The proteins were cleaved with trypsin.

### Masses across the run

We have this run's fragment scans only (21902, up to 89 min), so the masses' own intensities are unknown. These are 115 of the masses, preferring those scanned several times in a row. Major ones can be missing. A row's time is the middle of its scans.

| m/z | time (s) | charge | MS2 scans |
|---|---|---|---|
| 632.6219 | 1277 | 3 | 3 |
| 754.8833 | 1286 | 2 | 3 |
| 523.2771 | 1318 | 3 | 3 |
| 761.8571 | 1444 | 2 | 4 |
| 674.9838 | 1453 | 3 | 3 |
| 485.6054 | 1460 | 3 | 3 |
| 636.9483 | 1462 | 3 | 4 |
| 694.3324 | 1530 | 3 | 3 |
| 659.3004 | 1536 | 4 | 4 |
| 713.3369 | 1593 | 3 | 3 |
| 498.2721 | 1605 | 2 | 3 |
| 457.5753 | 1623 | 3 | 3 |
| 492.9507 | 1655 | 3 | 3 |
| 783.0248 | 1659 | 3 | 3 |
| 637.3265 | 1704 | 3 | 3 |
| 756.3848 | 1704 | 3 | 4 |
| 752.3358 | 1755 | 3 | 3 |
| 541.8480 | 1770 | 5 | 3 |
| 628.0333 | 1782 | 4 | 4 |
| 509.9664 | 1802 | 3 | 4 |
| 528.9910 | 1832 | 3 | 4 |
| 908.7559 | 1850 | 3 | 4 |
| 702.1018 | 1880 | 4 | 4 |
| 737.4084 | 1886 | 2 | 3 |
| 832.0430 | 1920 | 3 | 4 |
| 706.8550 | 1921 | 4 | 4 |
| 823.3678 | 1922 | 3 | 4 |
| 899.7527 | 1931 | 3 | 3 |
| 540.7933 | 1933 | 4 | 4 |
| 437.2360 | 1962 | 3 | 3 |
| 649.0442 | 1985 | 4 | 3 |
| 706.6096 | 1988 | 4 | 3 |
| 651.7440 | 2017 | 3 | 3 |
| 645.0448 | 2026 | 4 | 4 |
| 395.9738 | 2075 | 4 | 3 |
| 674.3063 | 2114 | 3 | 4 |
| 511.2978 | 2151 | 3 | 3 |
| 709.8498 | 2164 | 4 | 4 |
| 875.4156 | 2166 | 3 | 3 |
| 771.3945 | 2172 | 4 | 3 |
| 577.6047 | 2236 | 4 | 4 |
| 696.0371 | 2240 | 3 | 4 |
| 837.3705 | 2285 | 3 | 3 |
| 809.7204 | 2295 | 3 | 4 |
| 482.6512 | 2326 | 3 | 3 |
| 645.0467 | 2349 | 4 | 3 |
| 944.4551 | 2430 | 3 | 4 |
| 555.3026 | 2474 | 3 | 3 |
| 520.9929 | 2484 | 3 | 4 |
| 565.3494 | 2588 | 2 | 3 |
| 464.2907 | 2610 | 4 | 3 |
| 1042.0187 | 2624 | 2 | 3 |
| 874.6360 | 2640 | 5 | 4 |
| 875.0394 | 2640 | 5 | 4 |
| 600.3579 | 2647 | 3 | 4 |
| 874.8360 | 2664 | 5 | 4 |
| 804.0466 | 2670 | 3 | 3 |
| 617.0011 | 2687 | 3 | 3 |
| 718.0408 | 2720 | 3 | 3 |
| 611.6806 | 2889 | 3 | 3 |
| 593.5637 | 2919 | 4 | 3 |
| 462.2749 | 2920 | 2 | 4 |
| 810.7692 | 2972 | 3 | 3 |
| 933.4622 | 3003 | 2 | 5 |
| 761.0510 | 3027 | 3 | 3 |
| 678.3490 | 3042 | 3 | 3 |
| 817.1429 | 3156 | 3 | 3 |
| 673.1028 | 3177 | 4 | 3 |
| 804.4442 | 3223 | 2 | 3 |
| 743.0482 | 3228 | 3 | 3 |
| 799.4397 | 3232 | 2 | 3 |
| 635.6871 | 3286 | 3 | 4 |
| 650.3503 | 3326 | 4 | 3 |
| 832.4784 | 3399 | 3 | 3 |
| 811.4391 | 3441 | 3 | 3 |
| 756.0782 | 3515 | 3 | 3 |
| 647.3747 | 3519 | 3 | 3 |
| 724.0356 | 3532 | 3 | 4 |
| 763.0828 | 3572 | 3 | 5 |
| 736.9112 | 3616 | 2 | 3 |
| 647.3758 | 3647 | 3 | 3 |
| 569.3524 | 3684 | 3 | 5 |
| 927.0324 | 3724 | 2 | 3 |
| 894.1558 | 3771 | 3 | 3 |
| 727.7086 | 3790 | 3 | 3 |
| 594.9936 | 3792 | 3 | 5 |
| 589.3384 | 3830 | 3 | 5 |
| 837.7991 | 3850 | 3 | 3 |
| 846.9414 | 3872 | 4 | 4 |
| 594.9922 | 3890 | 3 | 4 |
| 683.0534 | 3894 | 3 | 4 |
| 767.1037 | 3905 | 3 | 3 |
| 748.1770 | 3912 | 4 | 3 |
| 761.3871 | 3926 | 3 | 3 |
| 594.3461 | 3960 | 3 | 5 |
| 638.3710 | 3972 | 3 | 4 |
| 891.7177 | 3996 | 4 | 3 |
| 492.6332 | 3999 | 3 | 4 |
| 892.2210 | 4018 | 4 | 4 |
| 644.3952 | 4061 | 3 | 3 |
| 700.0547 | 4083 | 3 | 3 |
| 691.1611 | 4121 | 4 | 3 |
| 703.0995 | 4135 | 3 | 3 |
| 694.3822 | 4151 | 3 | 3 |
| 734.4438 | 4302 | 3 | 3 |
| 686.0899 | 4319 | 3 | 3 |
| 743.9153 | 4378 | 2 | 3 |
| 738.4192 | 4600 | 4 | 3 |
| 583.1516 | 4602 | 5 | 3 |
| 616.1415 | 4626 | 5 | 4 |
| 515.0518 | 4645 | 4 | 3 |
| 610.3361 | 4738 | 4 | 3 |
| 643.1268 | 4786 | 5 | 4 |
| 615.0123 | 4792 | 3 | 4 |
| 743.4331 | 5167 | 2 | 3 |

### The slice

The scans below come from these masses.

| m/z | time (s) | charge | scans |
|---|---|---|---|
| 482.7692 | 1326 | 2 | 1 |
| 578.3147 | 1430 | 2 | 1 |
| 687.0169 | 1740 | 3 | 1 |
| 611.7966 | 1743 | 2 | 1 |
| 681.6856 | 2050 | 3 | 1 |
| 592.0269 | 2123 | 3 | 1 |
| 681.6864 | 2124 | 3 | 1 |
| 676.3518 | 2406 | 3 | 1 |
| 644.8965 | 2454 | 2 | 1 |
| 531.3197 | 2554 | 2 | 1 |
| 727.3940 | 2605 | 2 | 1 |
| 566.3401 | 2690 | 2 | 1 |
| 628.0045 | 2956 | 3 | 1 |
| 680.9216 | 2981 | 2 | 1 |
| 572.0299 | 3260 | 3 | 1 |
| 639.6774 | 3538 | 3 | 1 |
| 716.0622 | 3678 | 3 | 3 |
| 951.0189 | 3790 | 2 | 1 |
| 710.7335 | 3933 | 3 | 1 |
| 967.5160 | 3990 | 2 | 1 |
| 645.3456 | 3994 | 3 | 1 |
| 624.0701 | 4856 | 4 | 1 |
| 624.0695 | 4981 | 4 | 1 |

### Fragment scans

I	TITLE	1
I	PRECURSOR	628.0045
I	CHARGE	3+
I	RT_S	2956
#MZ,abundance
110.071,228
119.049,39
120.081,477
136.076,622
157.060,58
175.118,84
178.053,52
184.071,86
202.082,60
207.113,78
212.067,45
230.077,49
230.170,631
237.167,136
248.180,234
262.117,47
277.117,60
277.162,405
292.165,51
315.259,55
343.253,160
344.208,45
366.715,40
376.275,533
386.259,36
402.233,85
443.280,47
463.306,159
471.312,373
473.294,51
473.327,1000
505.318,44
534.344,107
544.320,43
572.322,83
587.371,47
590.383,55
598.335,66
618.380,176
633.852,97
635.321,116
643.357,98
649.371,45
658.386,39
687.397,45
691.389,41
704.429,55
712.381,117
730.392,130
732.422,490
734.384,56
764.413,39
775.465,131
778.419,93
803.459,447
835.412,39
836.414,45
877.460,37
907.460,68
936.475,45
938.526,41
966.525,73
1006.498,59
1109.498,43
Peak annotations: 376.275 y1, 463.306 y2, 534.344 y3, 649.371 y4, 344.208 b1, 443.280 b2, 572.322 b3, 643.357 b4, 730.392 b5, 877.460 b6, 1006.498 b7, 712.381 b5-H2O, 120.081 imm. F, 230.170 whole tag
Top candidate: (+229.16)-NVEASFELNDASK(+229.16), probability 0.99

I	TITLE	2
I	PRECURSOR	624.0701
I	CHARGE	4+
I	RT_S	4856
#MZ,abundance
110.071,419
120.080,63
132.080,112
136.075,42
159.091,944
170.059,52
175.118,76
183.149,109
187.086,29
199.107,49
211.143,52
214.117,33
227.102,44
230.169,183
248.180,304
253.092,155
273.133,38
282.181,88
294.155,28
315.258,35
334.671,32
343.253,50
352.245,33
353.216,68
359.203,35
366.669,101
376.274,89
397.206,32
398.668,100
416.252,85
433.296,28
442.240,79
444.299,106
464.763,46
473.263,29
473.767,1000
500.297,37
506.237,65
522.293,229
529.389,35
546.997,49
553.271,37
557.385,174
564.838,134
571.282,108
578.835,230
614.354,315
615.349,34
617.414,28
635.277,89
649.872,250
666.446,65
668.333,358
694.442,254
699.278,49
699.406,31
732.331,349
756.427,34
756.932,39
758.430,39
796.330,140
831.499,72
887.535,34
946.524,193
Peak annotations: 175.118 y1, 699.278 y5, 796.330 y6, 398.668 y6++, 343.253 b1, 444.299 b2, 557.385 b3, 694.442 b4, 831.499 b5, 416.252 b5++, 946.524 b6, 473.767 b6++, 522.293 b7++, 578.835 b8++, 614.354 b9++, 649.872 b10++, 699.406 b11++, 756.427 b12++, 359.203 y3-CH4SO, 506.237 y4-CH4SO, 635.277 y5-CH4SO, 732.331 y6-CH4SO, 366.669 y6-CH4SO++, 464.763 b6-H2O++, 315.258 a1, 529.389 a3, 666.446 a4, 183.149 int(PI-CO), 199.107 int(PE-CO), 211.143 int(PI), 214.117 int(VN), 227.102 int(PE), 253.092 int(HD), 282.181 int(PIA), 353.216 int(PIAA), 397.206 int(DPIA), 110.071 imm. H, 159.091 imm. W, 230.169 whole tag, 756.932 b12++ isotope
Top candidate: (+229.16)-ITIHHDPIAAVNWPEM(+15.99)TM(+15.99)R, probability 0.99

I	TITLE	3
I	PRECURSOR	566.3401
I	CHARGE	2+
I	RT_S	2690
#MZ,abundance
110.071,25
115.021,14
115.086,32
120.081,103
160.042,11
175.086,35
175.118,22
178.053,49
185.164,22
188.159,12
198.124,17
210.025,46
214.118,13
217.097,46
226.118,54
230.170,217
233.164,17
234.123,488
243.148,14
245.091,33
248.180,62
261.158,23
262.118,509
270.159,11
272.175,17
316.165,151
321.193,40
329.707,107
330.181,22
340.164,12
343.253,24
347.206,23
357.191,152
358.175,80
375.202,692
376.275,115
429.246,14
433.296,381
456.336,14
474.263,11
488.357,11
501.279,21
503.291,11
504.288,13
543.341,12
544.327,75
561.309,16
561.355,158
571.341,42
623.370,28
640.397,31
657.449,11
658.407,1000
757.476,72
Peak annotations: 376.275 y1, 433.296 y2, 561.355 y3, 658.407 y4, 329.707 y4++, 757.476 y5, 262.118 b2, 375.202 b3, 543.341 y3-H2O, 544.327 y3-NH3, 640.397 y4-H2O, 321.193 y4-NH3++, 245.091 b2-NH3, 357.191 b3-H2O, 358.175 b3-NH3, 234.123 a2, 347.206 a3, 198.124 int(PQ-CO), 226.118 int(PQ), 233.164 int(FL-CO), 261.158 int(FL), 120.081 imm. F, 230.170 whole tag
Top candidate: NFLVPQGK(+229.16), probability 0.99

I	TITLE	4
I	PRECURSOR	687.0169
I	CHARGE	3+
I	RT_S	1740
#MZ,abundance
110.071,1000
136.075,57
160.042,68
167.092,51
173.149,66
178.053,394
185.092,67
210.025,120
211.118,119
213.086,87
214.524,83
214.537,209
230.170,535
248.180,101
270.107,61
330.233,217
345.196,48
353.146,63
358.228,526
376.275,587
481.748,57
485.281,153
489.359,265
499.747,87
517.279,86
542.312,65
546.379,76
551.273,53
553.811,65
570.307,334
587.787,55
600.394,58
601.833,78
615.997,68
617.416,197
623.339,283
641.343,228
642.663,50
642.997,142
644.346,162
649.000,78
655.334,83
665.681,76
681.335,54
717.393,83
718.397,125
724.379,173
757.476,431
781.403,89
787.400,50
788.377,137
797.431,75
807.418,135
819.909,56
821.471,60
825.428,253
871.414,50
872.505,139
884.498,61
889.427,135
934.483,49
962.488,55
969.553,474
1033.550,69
Peak annotations: 376.275 y1, 489.359 y2, 617.416 y3, 821.471 y5, 1033.550 y7, 517.279 y7++, 358.228 b1, 570.307 b3, 641.343 b4, 788.377 b5, 889.427 b6, 600.394 y3-NH3, 757.476 y5-CH4SO, 872.505 y6-CH4SO, 969.553 y7-CH4SO, 485.281 y7-CH4SO++, 623.339 b4-H2O, 724.379 b5-CH4SO, 825.428 b6-CH4SO, 871.414 b6-H2O, 962.488 b7-CH4SO, 330.233 a1, 542.312 a3, 665.681 precursor-CH4SO+++, 681.335 precursor-NH3+++, 185.092 int(PD-CO), 213.086 int(PD), 270.107 int(PDG), 110.071 imm. H, 230.170 whole tag
Top candidate: (+229.16)-QPDAM(+15.99)THPDGM(+15.99)QIK(+229.16), probability 0.99

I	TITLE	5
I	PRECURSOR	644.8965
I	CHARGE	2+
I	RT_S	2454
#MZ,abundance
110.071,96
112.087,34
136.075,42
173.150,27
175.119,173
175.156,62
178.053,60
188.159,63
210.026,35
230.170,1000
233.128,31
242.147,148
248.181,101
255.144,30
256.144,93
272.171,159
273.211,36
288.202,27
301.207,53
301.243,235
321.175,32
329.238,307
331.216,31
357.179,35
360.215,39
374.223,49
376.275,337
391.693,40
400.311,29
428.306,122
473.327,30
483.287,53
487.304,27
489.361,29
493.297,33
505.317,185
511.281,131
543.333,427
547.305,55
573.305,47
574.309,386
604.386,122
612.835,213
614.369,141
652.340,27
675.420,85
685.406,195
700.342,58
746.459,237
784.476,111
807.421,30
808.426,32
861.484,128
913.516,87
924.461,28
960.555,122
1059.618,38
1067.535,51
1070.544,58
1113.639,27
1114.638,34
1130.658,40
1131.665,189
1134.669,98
Peak annotations: 376.275 y1, 505.317 y2, 604.386 y3, 675.420 y4, 746.459 y5, 861.484 y6, 960.555 y7, 329.238 b1, 428.306 b2, 543.333 b3, 614.369 b4, 685.406 b5, 784.476 b6, 913.516 b7, 487.304 y2-H2O, 301.243 a1, 400.311 a2, 230.170 whole tag
Top candidate: (+229.16)-VVDAAVEK(+229.16), probability 0.99

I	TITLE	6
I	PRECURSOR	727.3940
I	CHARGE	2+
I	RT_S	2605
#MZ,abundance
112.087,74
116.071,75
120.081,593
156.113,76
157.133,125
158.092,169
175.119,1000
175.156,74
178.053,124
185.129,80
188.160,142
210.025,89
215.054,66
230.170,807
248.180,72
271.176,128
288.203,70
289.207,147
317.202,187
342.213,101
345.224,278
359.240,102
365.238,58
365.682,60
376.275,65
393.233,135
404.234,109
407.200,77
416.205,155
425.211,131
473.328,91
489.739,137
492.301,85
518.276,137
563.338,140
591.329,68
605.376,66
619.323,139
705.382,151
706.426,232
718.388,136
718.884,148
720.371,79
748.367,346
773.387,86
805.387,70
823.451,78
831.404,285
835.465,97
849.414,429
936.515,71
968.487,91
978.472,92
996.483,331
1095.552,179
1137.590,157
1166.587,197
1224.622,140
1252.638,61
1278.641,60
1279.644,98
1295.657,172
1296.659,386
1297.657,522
Peak annotations: 175.119 y1, 288.203 y2, 359.240 y3, 605.376 y5, 706.426 y6, 835.465 y7, 936.515 y8, 1137.590 y10, 317.202 b1, 404.234 b2, 518.276 b3, 619.323 b4, 748.367 b5, 849.414 b6, 996.483 b7, 1095.552 b8, 1166.587 b9, 158.092 y1-NH3, 271.176 y2-NH3, 342.213 y3-NH3, 831.404 b6-H2O, 978.472 b7-H2O, 289.207 a1, 591.329 a4, 720.371 a5, 968.487 a7, 718.388 precursor-H2O++, 718.884 precursor-NH3++, 157.133 int(AI-CO), 185.129 int(AI), 112.087 imm. R-NH3, 120.081 imm. F, 230.170 whole tag
Top candidate: (+229.16)-SSNTETFVAIR, probability 0.99

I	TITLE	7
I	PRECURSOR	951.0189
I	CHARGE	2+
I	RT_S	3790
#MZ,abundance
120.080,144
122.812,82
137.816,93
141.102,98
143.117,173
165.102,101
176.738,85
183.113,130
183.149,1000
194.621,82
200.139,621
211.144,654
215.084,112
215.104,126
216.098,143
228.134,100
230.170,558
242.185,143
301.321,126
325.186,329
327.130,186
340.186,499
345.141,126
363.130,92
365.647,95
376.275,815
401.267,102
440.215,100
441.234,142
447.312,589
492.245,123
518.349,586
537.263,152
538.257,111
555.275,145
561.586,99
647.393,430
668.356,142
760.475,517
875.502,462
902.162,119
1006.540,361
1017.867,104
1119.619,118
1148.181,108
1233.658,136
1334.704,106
Peak annotations: 376.275 y1, 447.312 y2, 518.349 y3, 647.393 y4, 760.475 y5, 875.502 y6, 1006.540 y7, 1119.619 y8, 1233.658 y9, 1334.704 y10, 228.134 b2, 325.186 b3, 668.356 b6, 200.139 a2, 183.149 int(LP-CO), 211.144 int(LP), 216.098 int(TN), 327.130 int(ETN-H2O), 340.186 int(PIE), 345.141 int(ETN), 441.234 int(PIET), 555.275 int(PIETN), 230.170 whole tag
Top candidate: NLPIETNIMDLEAAK(+229.16), probability 0.99

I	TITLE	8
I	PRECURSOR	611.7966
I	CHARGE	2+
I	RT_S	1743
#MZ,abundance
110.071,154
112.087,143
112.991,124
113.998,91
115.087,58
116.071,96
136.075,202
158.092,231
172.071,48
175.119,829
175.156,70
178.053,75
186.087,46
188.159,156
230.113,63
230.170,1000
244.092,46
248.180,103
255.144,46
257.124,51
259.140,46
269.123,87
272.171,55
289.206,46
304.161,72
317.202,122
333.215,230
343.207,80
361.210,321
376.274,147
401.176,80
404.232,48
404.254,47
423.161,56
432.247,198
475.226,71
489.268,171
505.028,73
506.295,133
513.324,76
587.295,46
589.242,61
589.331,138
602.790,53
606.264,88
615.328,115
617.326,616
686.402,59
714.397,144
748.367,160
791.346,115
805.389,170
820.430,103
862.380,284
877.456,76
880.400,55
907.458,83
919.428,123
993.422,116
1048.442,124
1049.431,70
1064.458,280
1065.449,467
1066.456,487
Peak annotations: 175.119 y1, 304.161 y2, 475.226 y4, 606.264 y5, 791.346 y7, 862.380 y8, 361.210 b1, 432.247 b2, 489.268 b3, 617.326 b4, 748.367 b5, 805.389 b6, 919.428 b7, 158.092 y1-NH3, 401.176 y3-NH3, 589.242 y5-NH3, 333.215 a1, 404.254 a2, 589.331 a4, 602.790 precursor-H2O++, 257.124 int(AGQ), 112.087 imm. R-NH3, 230.170 whole tag
Top candidate: (+229.16)-MAGQMGNER, probability 0.99

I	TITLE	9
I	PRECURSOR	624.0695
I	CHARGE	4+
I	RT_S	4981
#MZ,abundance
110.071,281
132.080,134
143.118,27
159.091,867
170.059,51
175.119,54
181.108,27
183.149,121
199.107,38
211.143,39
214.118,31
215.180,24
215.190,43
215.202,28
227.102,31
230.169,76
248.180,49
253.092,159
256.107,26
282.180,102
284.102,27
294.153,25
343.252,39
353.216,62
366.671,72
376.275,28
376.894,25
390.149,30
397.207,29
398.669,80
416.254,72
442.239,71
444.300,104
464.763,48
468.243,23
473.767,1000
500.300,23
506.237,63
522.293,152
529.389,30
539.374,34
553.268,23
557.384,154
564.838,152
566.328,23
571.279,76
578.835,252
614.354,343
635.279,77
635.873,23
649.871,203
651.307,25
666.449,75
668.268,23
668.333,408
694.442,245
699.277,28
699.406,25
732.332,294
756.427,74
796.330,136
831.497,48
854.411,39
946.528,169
The same precursor as scan 2, but 2 min later. The peaks in common include that scan's b9++, b10++, b11++, b12++, y1, y5, y6 and y6++.
Peak annotations: 175.119 y1, 699.277 y5, 796.330 y6, 398.669 y6++, 343.252 b1, 444.300 b2, 557.384 b3, 694.442 b4, 831.497 b5, 416.254 b5++, 946.528 b6, 473.767 b6++, 522.293 b7++, 578.835 b8++, 614.354 b9++, 649.871 b10++, 699.406 b11++, 756.427 b12++, 506.237 y4-CH4SO, 635.279 y5-CH4SO, 732.332 y6-CH4SO, 366.671 y6-CH4SO++, 539.374 b3-H2O, 464.763 b6-H2O++, 529.389 a3, 666.449 a4, 183.149 int(PI-CO), 199.107 int(PE-CO), 211.143 int(PI), 214.118 int(VN), 227.102 int(PE), 253.092 int(HD), 282.180 int(PIA), 353.216 int(PIAA), 390.149 int(HHD), 397.207 int(DPIA), 566.328 int(PIAAVN), 110.071 imm. H, 159.091 imm. W, 230.169 whole tag
Top candidate: (+229.16)-ITIHHDPIAAVNWPEM(+15.99)TM(+15.99)R, probability 0.99

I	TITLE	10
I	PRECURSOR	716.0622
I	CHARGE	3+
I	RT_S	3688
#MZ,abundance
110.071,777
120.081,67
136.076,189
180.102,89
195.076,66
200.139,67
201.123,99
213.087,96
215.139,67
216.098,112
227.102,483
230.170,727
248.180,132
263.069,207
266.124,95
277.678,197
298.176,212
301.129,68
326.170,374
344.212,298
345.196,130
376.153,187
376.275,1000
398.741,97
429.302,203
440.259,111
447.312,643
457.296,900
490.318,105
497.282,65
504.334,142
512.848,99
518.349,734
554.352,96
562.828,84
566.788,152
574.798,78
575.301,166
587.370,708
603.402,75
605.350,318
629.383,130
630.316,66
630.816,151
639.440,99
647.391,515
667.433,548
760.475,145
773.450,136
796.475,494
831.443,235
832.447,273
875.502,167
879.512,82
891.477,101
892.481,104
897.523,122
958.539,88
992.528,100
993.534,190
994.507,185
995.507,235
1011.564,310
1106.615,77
Relative to scan 7, this peptide measures about 245.14 Da heavier. Shared peaks include scan 7's y1, y2, y3, y4, y5 and y6.
Peak annotations: 376.275 y1, 447.312 y2, 518.349 y3, 647.391 y4, 760.475 y5, 875.502 y6, 344.212 b1, 457.296 b2, 554.352 b3, 667.433 b4, 796.475 b5, 897.523 b6, 1011.564 b7, 629.383 y4-H2O, 958.539 y7-CH4SO, 879.512 b6-H2O, 429.302 a2, 639.440 a4, 216.098 int(TN), 263.069 int(M(+15.99)D), 376.153 int(IM(+15.99)D), 230.170 whole tag
Top candidate: (+229.16)-NLPIETNIM(+15.99)DLEAAK(+229.16), probability 0.90

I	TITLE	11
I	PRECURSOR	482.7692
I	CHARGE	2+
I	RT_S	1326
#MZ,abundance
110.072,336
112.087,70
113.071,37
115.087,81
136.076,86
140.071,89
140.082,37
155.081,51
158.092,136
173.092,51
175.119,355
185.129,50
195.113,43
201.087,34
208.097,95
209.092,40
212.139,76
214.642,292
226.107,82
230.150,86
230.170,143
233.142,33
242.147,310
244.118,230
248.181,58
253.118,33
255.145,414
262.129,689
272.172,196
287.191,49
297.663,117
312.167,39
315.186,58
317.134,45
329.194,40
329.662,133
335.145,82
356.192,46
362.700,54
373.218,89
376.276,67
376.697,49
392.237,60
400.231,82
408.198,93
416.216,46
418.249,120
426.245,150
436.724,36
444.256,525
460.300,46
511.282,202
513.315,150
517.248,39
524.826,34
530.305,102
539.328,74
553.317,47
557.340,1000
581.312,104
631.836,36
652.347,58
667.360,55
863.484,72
Peak annotations: no ion series assigned
Top candidate: not identified

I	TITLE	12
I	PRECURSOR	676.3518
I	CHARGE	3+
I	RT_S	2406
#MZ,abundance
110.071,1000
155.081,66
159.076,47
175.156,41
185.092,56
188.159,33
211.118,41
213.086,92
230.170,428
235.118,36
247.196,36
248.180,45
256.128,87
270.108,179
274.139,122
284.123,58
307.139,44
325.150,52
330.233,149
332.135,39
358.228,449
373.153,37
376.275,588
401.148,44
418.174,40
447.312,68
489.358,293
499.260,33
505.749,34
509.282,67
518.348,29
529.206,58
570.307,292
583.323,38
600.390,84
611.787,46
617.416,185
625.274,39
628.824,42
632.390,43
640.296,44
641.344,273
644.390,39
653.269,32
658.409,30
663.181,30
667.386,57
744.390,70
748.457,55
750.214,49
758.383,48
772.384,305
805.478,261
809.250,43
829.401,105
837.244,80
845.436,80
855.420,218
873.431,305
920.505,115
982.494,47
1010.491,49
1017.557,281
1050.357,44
Compared with scan 4, the neutral mass is about 32.00 Da lighter. Shared peaks include scan 4's b1, b3, b4, y1, y2 and y3.
Peak annotations: 376.275 y1, 489.358 y2, 617.416 y3, 748.457 y4, 805.478 y5, 920.505 y6, 1017.557 y7, 509.282 y7++, 358.228 b1, 570.307 b3, 641.344 b4, 772.384 b5, 873.431 b6, 1010.491 b7, 505.749 b7++, 611.787 b9++, 640.296 b10++, 600.390 y3-NH3, 855.420 b6-H2O, 330.233 a1, 744.390 a5, 845.436 a6, 982.494 a7, 185.092 int(PD-CO), 213.086 int(PD), 235.118 int(HP), 270.108 int(PDG), 284.123 int(PDA), 401.148 int(PDGM), 529.206 int(PDGMQ), 653.269 int(PDAMTH), 110.071 imm. H, 230.170 whole tag
Top candidate: (+229.16)-QPDAMTHPDGMQIK(+229.16), probability 0.99

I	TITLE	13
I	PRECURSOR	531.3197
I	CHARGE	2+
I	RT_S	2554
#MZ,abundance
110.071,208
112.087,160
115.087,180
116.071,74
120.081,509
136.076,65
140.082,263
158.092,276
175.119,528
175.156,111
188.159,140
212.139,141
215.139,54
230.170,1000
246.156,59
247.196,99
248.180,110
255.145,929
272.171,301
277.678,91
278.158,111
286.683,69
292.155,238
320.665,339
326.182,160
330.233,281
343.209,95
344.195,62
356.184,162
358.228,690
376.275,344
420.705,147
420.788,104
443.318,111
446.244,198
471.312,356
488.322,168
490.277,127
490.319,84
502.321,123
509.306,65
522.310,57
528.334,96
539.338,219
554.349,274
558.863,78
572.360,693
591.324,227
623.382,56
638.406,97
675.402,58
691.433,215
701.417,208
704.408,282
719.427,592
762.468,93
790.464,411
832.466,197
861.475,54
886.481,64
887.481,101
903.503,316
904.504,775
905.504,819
Peak annotations: 175.119 y1, 272.171 y2, 343.209 y3, 490.277 y4, 591.324 y5, 704.408 y6, 358.228 b1, 471.312 b2, 572.360 b3, 719.427 b4, 790.464 b5, 158.092 y1-NH3, 255.145 y2-NH3, 326.182 y3-NH3, 344.195 y6-NH3++, 554.349 b3-H2O, 701.417 b4-H2O, 330.233 a1, 443.318 a2, 691.433 a4, 762.468 a5, 522.310 precursor-H2O++, 215.139 int(IT), 112.087 imm. R-NH3, 120.081 imm. F, 230.170 whole tag
Top candidate: (+229.16)-QITFAPR, probability 0.99

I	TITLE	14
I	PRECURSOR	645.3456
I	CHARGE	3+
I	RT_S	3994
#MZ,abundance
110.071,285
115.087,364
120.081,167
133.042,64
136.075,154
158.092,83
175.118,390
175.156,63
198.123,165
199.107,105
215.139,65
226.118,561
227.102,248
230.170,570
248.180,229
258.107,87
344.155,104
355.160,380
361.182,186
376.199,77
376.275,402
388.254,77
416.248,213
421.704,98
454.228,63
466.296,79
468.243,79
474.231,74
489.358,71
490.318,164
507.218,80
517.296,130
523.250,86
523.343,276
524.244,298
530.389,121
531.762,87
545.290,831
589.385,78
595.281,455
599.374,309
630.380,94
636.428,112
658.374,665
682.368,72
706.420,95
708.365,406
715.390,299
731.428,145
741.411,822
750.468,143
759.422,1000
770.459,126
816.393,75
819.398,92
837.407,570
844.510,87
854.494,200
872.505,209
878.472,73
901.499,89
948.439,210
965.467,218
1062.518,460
Peak annotations: 175.118 y1, 361.182 y3, 524.244 y4, 595.281 y5, 708.365 y6, 837.407 y7, 965.467 y8, 1062.518 y9, 531.762 y9++, 416.248 b1, 545.290 b2, 658.374 b3, 759.422 b4, 872.505 b5, 158.092 y1-NH3, 344.155 y3-NH3, 507.218 y4-NH3, 819.398 y7-H2O, 948.439 y8-NH3, 474.231 y8-H2O++, 523.250 y9-NH3++, 741.411 b4-H2O, 854.494 b5-H2O, 388.254 a1, 517.296 a2, 630.380 a3, 731.428 a4, 844.510 a5, 198.123 int(PQ-CO), 215.139 int(LT), 226.118 int(PQ), 258.107 int(QE), 355.160 int(PQE), 468.243 int(IPQE), 136.075 imm. Y, 230.170 whole tag
Top candidate: (+229.16)-WELTIPQELAYGER, probability 0.99

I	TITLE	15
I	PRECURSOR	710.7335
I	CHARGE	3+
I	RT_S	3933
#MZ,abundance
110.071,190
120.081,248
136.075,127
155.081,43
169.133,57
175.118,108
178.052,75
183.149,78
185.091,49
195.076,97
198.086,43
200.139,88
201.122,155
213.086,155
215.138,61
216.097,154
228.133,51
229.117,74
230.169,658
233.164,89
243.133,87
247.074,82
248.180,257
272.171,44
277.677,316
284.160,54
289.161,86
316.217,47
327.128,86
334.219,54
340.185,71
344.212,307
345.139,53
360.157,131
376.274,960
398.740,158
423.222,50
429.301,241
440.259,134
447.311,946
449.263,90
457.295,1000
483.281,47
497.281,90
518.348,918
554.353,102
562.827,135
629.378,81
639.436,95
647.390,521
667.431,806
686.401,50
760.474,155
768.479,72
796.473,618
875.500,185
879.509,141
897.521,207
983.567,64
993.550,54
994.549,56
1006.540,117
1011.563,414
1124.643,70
Compared with scan 7, this peptide measures about 229.16 Da heavier. The peaks in common include scan 7's y1, y2, y3, y4, y5, y6 and y7. Shifted by that mass: that scan's b2 to 457.295, b3 to 554.353, b6 to 897.521.
Peak annotations: 376.274 y1, 447.311 y2, 518.348 y3, 647.390 y4, 760.474 y5, 875.500 y6, 1006.540 y7, 344.212 b1, 457.295 b2, 554.353 b3, 667.431 b4, 796.473 b5, 897.521 b6, 1011.563 b7, 1124.643 b8, 629.378 y4-H2O, 879.509 b6-H2O, 993.550 b7-H2O, 316.217 a1, 429.301 a2, 639.436 a4, 768.479 a5, 983.567 a7, 198.086 int(TN-H2O), 200.139 int(NI-CO), 201.122 int(DL-CO), 215.138 int(IE-CO), 216.097 int(TN), 228.133 int(NI), 229.117 int(DL), 243.133 int(IE), 247.074 int(MD), 327.128 int(ETN-H2O), 340.185 int(PIE), 345.139 int(ETN), 360.157 int(IMD), 230.169 whole tag, 994.549 b7-H2O isotope
Top candidate: (+229.16)-NLPIETNIMDLEAAK(+229.16), probability 0.99

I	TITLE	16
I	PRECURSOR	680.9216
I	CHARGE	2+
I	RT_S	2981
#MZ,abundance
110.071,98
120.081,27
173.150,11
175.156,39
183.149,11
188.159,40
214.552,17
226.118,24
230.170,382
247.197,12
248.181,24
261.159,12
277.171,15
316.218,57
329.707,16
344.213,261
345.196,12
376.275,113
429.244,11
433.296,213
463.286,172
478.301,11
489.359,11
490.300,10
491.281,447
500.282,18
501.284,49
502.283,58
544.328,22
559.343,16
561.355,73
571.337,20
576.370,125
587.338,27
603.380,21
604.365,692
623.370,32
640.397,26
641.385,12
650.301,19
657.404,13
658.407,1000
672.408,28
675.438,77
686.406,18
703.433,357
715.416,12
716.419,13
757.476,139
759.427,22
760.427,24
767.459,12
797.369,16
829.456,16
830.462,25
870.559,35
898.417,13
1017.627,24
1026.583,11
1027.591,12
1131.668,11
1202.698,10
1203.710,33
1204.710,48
Against scan 3, this peptide measures about 229.16 Da heavier. The peaks in common include that scan's y1, y2, y3, y4, y4++ and y5. Moved by the same mass: that scan's b2 to 491.281, b3 to 604.365.
Peak annotations: 376.275 y1, 433.296 y2, 561.355 y3, 658.407 y4, 329.707 y4++, 757.476 y5, 870.559 y6, 1017.627 y7, 344.213 b1, 491.281 b2, 604.365 b3, 703.433 b4, 544.328 y3-NH3, 640.397 y4-H2O, 641.385 y4-NH3, 587.338 b3-NH3, 686.406 b4-NH3, 316.218 a1, 463.286 a2, 576.370 a3, 675.438 a4, 672.408 precursor-NH3++, 226.118 int(PQ), 261.159 int(FL), 120.081 imm. F, 230.170 whole tag
Top candidate: (+229.16)-NFLVPQGK(+229.16), probability 0.99

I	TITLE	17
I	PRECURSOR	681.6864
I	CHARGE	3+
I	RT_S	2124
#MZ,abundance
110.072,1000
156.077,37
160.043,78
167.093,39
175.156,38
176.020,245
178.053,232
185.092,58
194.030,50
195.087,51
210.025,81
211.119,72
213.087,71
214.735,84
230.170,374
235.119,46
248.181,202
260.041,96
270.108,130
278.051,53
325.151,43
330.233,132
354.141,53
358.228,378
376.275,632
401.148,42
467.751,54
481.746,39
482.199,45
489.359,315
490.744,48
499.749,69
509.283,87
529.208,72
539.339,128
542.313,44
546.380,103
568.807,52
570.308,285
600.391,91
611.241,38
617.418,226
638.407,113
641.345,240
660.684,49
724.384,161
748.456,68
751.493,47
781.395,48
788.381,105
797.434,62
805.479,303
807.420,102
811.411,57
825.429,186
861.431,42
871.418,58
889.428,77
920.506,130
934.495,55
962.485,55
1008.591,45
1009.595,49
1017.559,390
Relative to scan 4, this peptide measures about 15.99 Da lighter. Shared peaks include scan 4's b1, b3, b4, b5, b6, y1, y2 and y3. Shifted by that mass, divided by the ion's charge: that scan's y5 to 805.479, y7 to 1017.559, y7++ to 509.283.
Peak annotations: 376.275 y1, 489.359 y2, 617.418 y3, 748.456 y4, 805.479 y5, 920.506 y6, 1017.559 y7, 509.283 y7++, 358.228 b1, 570.308 b3, 641.345 b4, 788.381 b5, 889.428 b6, 600.391 y3-NH3, 568.807 y8-H2O++, 724.384 b5-CH4SO, 825.429 b6-CH4SO, 871.418 b6-H2O, 962.485 b7-CH4SO, 330.233 a1, 542.313 a3, 861.431 a6, 185.092 int(PD-CO), 213.087 int(PD), 235.119 int(HP), 270.108 int(PDG), 401.148 int(PDGM), 529.208 int(PDGMQ), 110.072 imm. H, 230.170 whole tag
Top candidate: (+229.16)-QPDAM(+15.99)THPDGMQIK(+229.16), probability 0.99

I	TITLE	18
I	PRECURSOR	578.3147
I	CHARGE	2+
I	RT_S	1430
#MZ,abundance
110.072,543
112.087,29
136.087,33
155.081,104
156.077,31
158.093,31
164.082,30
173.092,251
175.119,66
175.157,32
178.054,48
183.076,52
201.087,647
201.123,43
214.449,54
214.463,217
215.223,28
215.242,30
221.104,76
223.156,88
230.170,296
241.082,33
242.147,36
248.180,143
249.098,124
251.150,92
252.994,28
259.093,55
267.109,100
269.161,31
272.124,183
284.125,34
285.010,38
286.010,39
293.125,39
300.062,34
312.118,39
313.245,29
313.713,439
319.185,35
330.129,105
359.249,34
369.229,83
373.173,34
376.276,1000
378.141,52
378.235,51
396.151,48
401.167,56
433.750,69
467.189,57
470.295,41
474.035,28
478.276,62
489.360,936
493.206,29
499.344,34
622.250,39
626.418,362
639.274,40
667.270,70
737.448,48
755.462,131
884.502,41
Peak annotations: 376.276 y1, 489.360 y2, 626.418 y3, 755.462 y4, 378.235 y4++, 884.502 y5, 478.276 y6++, 201.087 b2, 272.124 b3, 401.167 b4, 667.270 b6, 359.249 y1-NH3, 737.448 y4-H2O, 369.229 y4-H2O++, 433.750 y5-H2O++, 183.076 b2-H2O, 173.092 a2, 373.173 a4, 639.274 a6, 223.156 int(HL-CO), 241.082 int(EE-H2O), 249.098 int(EH-H2O), 251.150 int(HL), 259.093 int(EE), 267.109 int(EH), 312.118 int(EAE-H2O), 330.129 int(EAE), 378.141 int(EEH-H2O), 396.151 int(EEH), 467.189 int(AEEH), 110.072 imm. H, 230.170 whole tag
Top candidate: AEAEEHLK(+229.16), probability 0.99

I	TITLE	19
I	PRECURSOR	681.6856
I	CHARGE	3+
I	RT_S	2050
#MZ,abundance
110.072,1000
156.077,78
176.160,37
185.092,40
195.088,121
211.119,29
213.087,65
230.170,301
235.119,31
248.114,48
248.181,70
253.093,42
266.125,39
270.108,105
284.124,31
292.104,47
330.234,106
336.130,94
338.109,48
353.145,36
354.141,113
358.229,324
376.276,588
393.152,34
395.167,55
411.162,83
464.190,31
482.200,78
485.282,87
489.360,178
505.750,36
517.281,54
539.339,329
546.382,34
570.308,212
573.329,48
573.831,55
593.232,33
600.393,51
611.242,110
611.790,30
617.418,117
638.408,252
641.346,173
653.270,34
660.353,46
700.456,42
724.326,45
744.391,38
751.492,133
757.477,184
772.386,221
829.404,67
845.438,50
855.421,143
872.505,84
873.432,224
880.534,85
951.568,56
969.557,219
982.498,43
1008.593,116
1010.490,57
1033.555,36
Same precursor as scan 17. A modification may sit on another residue here, which would move the fragments between the two sites. Shared peaks include that scan's b1, b3, b4, y1, y2 and y3.
Peak annotations: 376.276 y1, 489.360 y2, 617.418 y3, 1033.555 y7, 517.281 y7++, 358.229 b1, 570.308 b3, 641.346 b4, 772.386 b5, 873.432 b6, 1010.490 b7, 505.750 b7++, 611.790 b9++, 600.393 y3-NH3, 700.456 y4-CH4SO, 757.477 y5-CH4SO, 872.505 y6-CH4SO, 969.557 y7-CH4SO, 485.282 y7-CH4SO++, 855.421 b6-H2O, 330.234 a1, 744.391 a5, 845.438 a6, 982.498 a7, 660.353 precursor-CH4SO+++, 185.092 int(PD-CO), 213.087 int(PD), 235.119 int(HP), 270.108 int(PDG), 284.124 int(PDA), 653.270 int(PDAMTH), 110.072 imm. H, 230.170 whole tag
Top candidate: (+229.16)-QPDAMTHPDGM(+15.99)QIK(+229.16), probability 0.99

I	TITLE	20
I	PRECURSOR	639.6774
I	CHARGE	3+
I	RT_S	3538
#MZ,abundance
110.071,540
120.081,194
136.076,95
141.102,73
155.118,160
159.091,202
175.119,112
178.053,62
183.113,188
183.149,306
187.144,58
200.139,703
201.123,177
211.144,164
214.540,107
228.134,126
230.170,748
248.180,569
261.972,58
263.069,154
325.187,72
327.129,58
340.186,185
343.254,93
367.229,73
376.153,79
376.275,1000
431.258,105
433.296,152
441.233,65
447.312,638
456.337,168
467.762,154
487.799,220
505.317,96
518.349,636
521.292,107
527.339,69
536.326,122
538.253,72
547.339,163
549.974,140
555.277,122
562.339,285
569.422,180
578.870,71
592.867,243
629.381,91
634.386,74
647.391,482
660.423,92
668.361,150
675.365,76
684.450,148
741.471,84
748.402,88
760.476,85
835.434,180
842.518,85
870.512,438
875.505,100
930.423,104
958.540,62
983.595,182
Compared with scan 10, this peptide measures about 229.15 Da lighter. The peaks in common include scan 10's y1, y2, y3, y4, y5 and y6. Shifted by that mass: that scan's b6 to 668.361.
Peak annotations: 376.275 y1, 447.312 y2, 518.349 y3, 647.391 y4, 760.476 y5, 875.505 y6, 228.134 b2, 325.187 b3, 668.361 b6, 629.381 y4-H2O, 958.540 y7-CH4SO, 200.139 a2, 340.186 int(PIE), 376.153 int(IM(+15.99)D), 441.233 int(PIET), 555.277 int(PIETN), 230.170 whole tag
Top candidate: NLPIETNIM(+15.99)DLEAAK(+229.16), probability 0.99

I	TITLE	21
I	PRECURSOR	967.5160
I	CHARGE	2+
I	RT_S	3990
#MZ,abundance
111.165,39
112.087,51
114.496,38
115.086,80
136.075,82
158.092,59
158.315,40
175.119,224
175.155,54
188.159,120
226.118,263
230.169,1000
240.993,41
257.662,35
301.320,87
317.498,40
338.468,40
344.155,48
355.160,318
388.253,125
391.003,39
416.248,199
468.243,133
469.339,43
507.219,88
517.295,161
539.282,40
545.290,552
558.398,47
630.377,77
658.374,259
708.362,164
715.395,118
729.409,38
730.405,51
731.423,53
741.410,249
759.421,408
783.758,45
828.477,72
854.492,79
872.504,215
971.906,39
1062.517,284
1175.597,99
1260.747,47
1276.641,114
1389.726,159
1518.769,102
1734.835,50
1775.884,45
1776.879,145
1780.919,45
Same neutral mass as scan 14, in a different charge state and at about the same time. The peaks in common include that scan's b1, b2, b3, b4, b5, y1, y6 and y9.
Peak annotations: 175.119 y1, 708.362 y6, 1062.517 y9, 1175.597 y10, 1276.641 y11, 1389.726 y12, 1518.769 y13, 416.248 b1, 545.290 b2, 658.374 b3, 759.421 b4, 872.504 b5, 158.092 y1-NH3, 344.155 y3-NH3, 507.219 y4-NH3, 741.410 b4-H2O, 854.492 b5-H2O, 388.253 a1, 517.295 a2, 630.377 a3, 731.423 a4, 226.118 int(PQ), 355.160 int(PQE), 468.243 int(IPQE), 539.282 int(PQELA), 112.087 imm. R-NH3, 136.075 imm. Y, 230.169 whole tag
Top candidate: (+229.16)-WELTIPQELAYGER, probability 0.99

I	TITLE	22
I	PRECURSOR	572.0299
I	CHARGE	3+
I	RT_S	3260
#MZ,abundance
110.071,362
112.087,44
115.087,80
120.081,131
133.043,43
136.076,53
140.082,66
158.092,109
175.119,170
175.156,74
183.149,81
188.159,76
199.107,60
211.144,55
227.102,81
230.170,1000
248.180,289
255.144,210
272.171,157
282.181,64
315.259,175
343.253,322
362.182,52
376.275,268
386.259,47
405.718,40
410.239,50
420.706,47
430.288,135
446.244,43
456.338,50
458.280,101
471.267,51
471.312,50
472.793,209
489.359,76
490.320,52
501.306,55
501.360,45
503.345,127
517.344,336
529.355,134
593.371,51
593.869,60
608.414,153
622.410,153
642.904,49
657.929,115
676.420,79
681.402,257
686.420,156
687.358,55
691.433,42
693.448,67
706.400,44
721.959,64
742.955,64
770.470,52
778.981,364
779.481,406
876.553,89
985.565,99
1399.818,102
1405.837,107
Peak annotations: 175.119 y1, 272.171 y2, 471.267 y4, 681.402 y6, 593.371 y8++, 642.904 y9++, 686.420 y10++, 343.253 b1, 430.288 b2, 529.355 b3, 676.420 b4, 517.344 b5++, 622.410 b7++, 657.929 b8++, 721.959 b9++, 158.092 y1-NH3, 255.144 y2-NH3, 315.259 a1, 501.360 a3, 282.181 int(PIA), 410.239 int(PIAQ), 691.433 int(SVFK(+229.16)), 112.087 imm. R-NH3, 120.081 imm. F, 230.170 whole tag, 593.869 y8++ isotope
Top candidate: (+229.16)-LSVFK(+229.16)PIAQPR, probability 0.99

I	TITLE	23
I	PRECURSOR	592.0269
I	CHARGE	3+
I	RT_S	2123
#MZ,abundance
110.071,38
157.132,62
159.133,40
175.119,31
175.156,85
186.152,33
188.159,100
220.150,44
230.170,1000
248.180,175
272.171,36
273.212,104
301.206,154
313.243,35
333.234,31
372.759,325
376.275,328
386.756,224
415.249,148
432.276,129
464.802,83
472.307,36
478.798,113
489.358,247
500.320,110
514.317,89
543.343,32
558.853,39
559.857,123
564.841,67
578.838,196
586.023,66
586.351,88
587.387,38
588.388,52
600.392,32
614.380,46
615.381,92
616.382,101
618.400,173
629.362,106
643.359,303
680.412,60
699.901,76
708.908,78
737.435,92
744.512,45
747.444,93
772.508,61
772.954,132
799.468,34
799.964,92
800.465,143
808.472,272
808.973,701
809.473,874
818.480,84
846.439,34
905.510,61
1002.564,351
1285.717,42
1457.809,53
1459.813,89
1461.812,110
Peak annotations: 376.275 y1, 489.358 y2, 618.400 y3, 747.444 y4, 818.480 y5, 905.510 y6, 1002.564 y7, 680.412 y8++, 737.435 y9++, 301.206 b1, 415.249 b2, 772.508 b3, 386.756 b3++, 478.798 b5++, 514.317 b6++, 578.838 b7++, 1285.717 b8, 643.359 b8++, 699.901 b9++, 600.392 y3-H2O, 800.465 y5-H2O, 273.212 a1, 744.512 a3, 586.023 precursor-H2O+++, 586.351 precursor-NH3+++, 230.170 whole tag
Top candidate: (+229.16)-ANK(+229.16)PSAEELK(+229.16), probability 0.99

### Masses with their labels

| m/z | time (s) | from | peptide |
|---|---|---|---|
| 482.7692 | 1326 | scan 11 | unlabelled |
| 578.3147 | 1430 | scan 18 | AEAEEHLK(+229.16) |
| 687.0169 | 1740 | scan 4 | (+229.16)-QPDAM(+15.99)THPDGM(+15.99)QIK(+229.16) |
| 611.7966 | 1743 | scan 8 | (+229.16)-MAGQMGNER |
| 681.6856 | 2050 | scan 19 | (+229.16)-QPDAMTHPDGM(+15.99)QIK(+229.16) |
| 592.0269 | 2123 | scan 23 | (+229.16)-ANK(+229.16)PSAEELK(+229.16) |
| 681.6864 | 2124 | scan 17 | (+229.16)-QPDAM(+15.99)THPDGMQIK(+229.16) |
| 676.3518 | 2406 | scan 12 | (+229.16)-QPDAMTHPDGMQIK(+229.16) |
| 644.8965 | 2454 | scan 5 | (+229.16)-VVDAAVEK(+229.16) |
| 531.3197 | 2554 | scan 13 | (+229.16)-QITFAPR |
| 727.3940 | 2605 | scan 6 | (+229.16)-SSNTETFVAIR |
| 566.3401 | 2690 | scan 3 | NFLVPQGK(+229.16) |
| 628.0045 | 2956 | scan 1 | (+229.16)-NVEASFELNDASK(+229.16) |
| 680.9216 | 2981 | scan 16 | (+229.16)-NFLVPQGK(+229.16) |
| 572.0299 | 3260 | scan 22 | (+229.16)-LSVFK(+229.16)PIAQPR |
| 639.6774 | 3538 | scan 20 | NLPIETNIM(+15.99)DLEAAK(+229.16) |
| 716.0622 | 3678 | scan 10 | (+229.16)-NLPIETNIM(+15.99)DLEAAK(+229.16) |
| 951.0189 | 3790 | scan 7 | NLPIETNIMDLEAAK(+229.16) |
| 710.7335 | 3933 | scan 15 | (+229.16)-NLPIETNIMDLEAAK(+229.16) |
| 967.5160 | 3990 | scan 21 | (+229.16)-WELTIPQELAYGER |
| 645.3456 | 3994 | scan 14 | (+229.16)-WELTIPQELAYGER |
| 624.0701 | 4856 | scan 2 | (+229.16)-ITIHHDPIAAVNWPEM(+15.99)TM(+15.99)R |
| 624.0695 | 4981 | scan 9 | (+229.16)-ITIHHDPIAAVNWPEM(+15.99)TM(+15.99)R |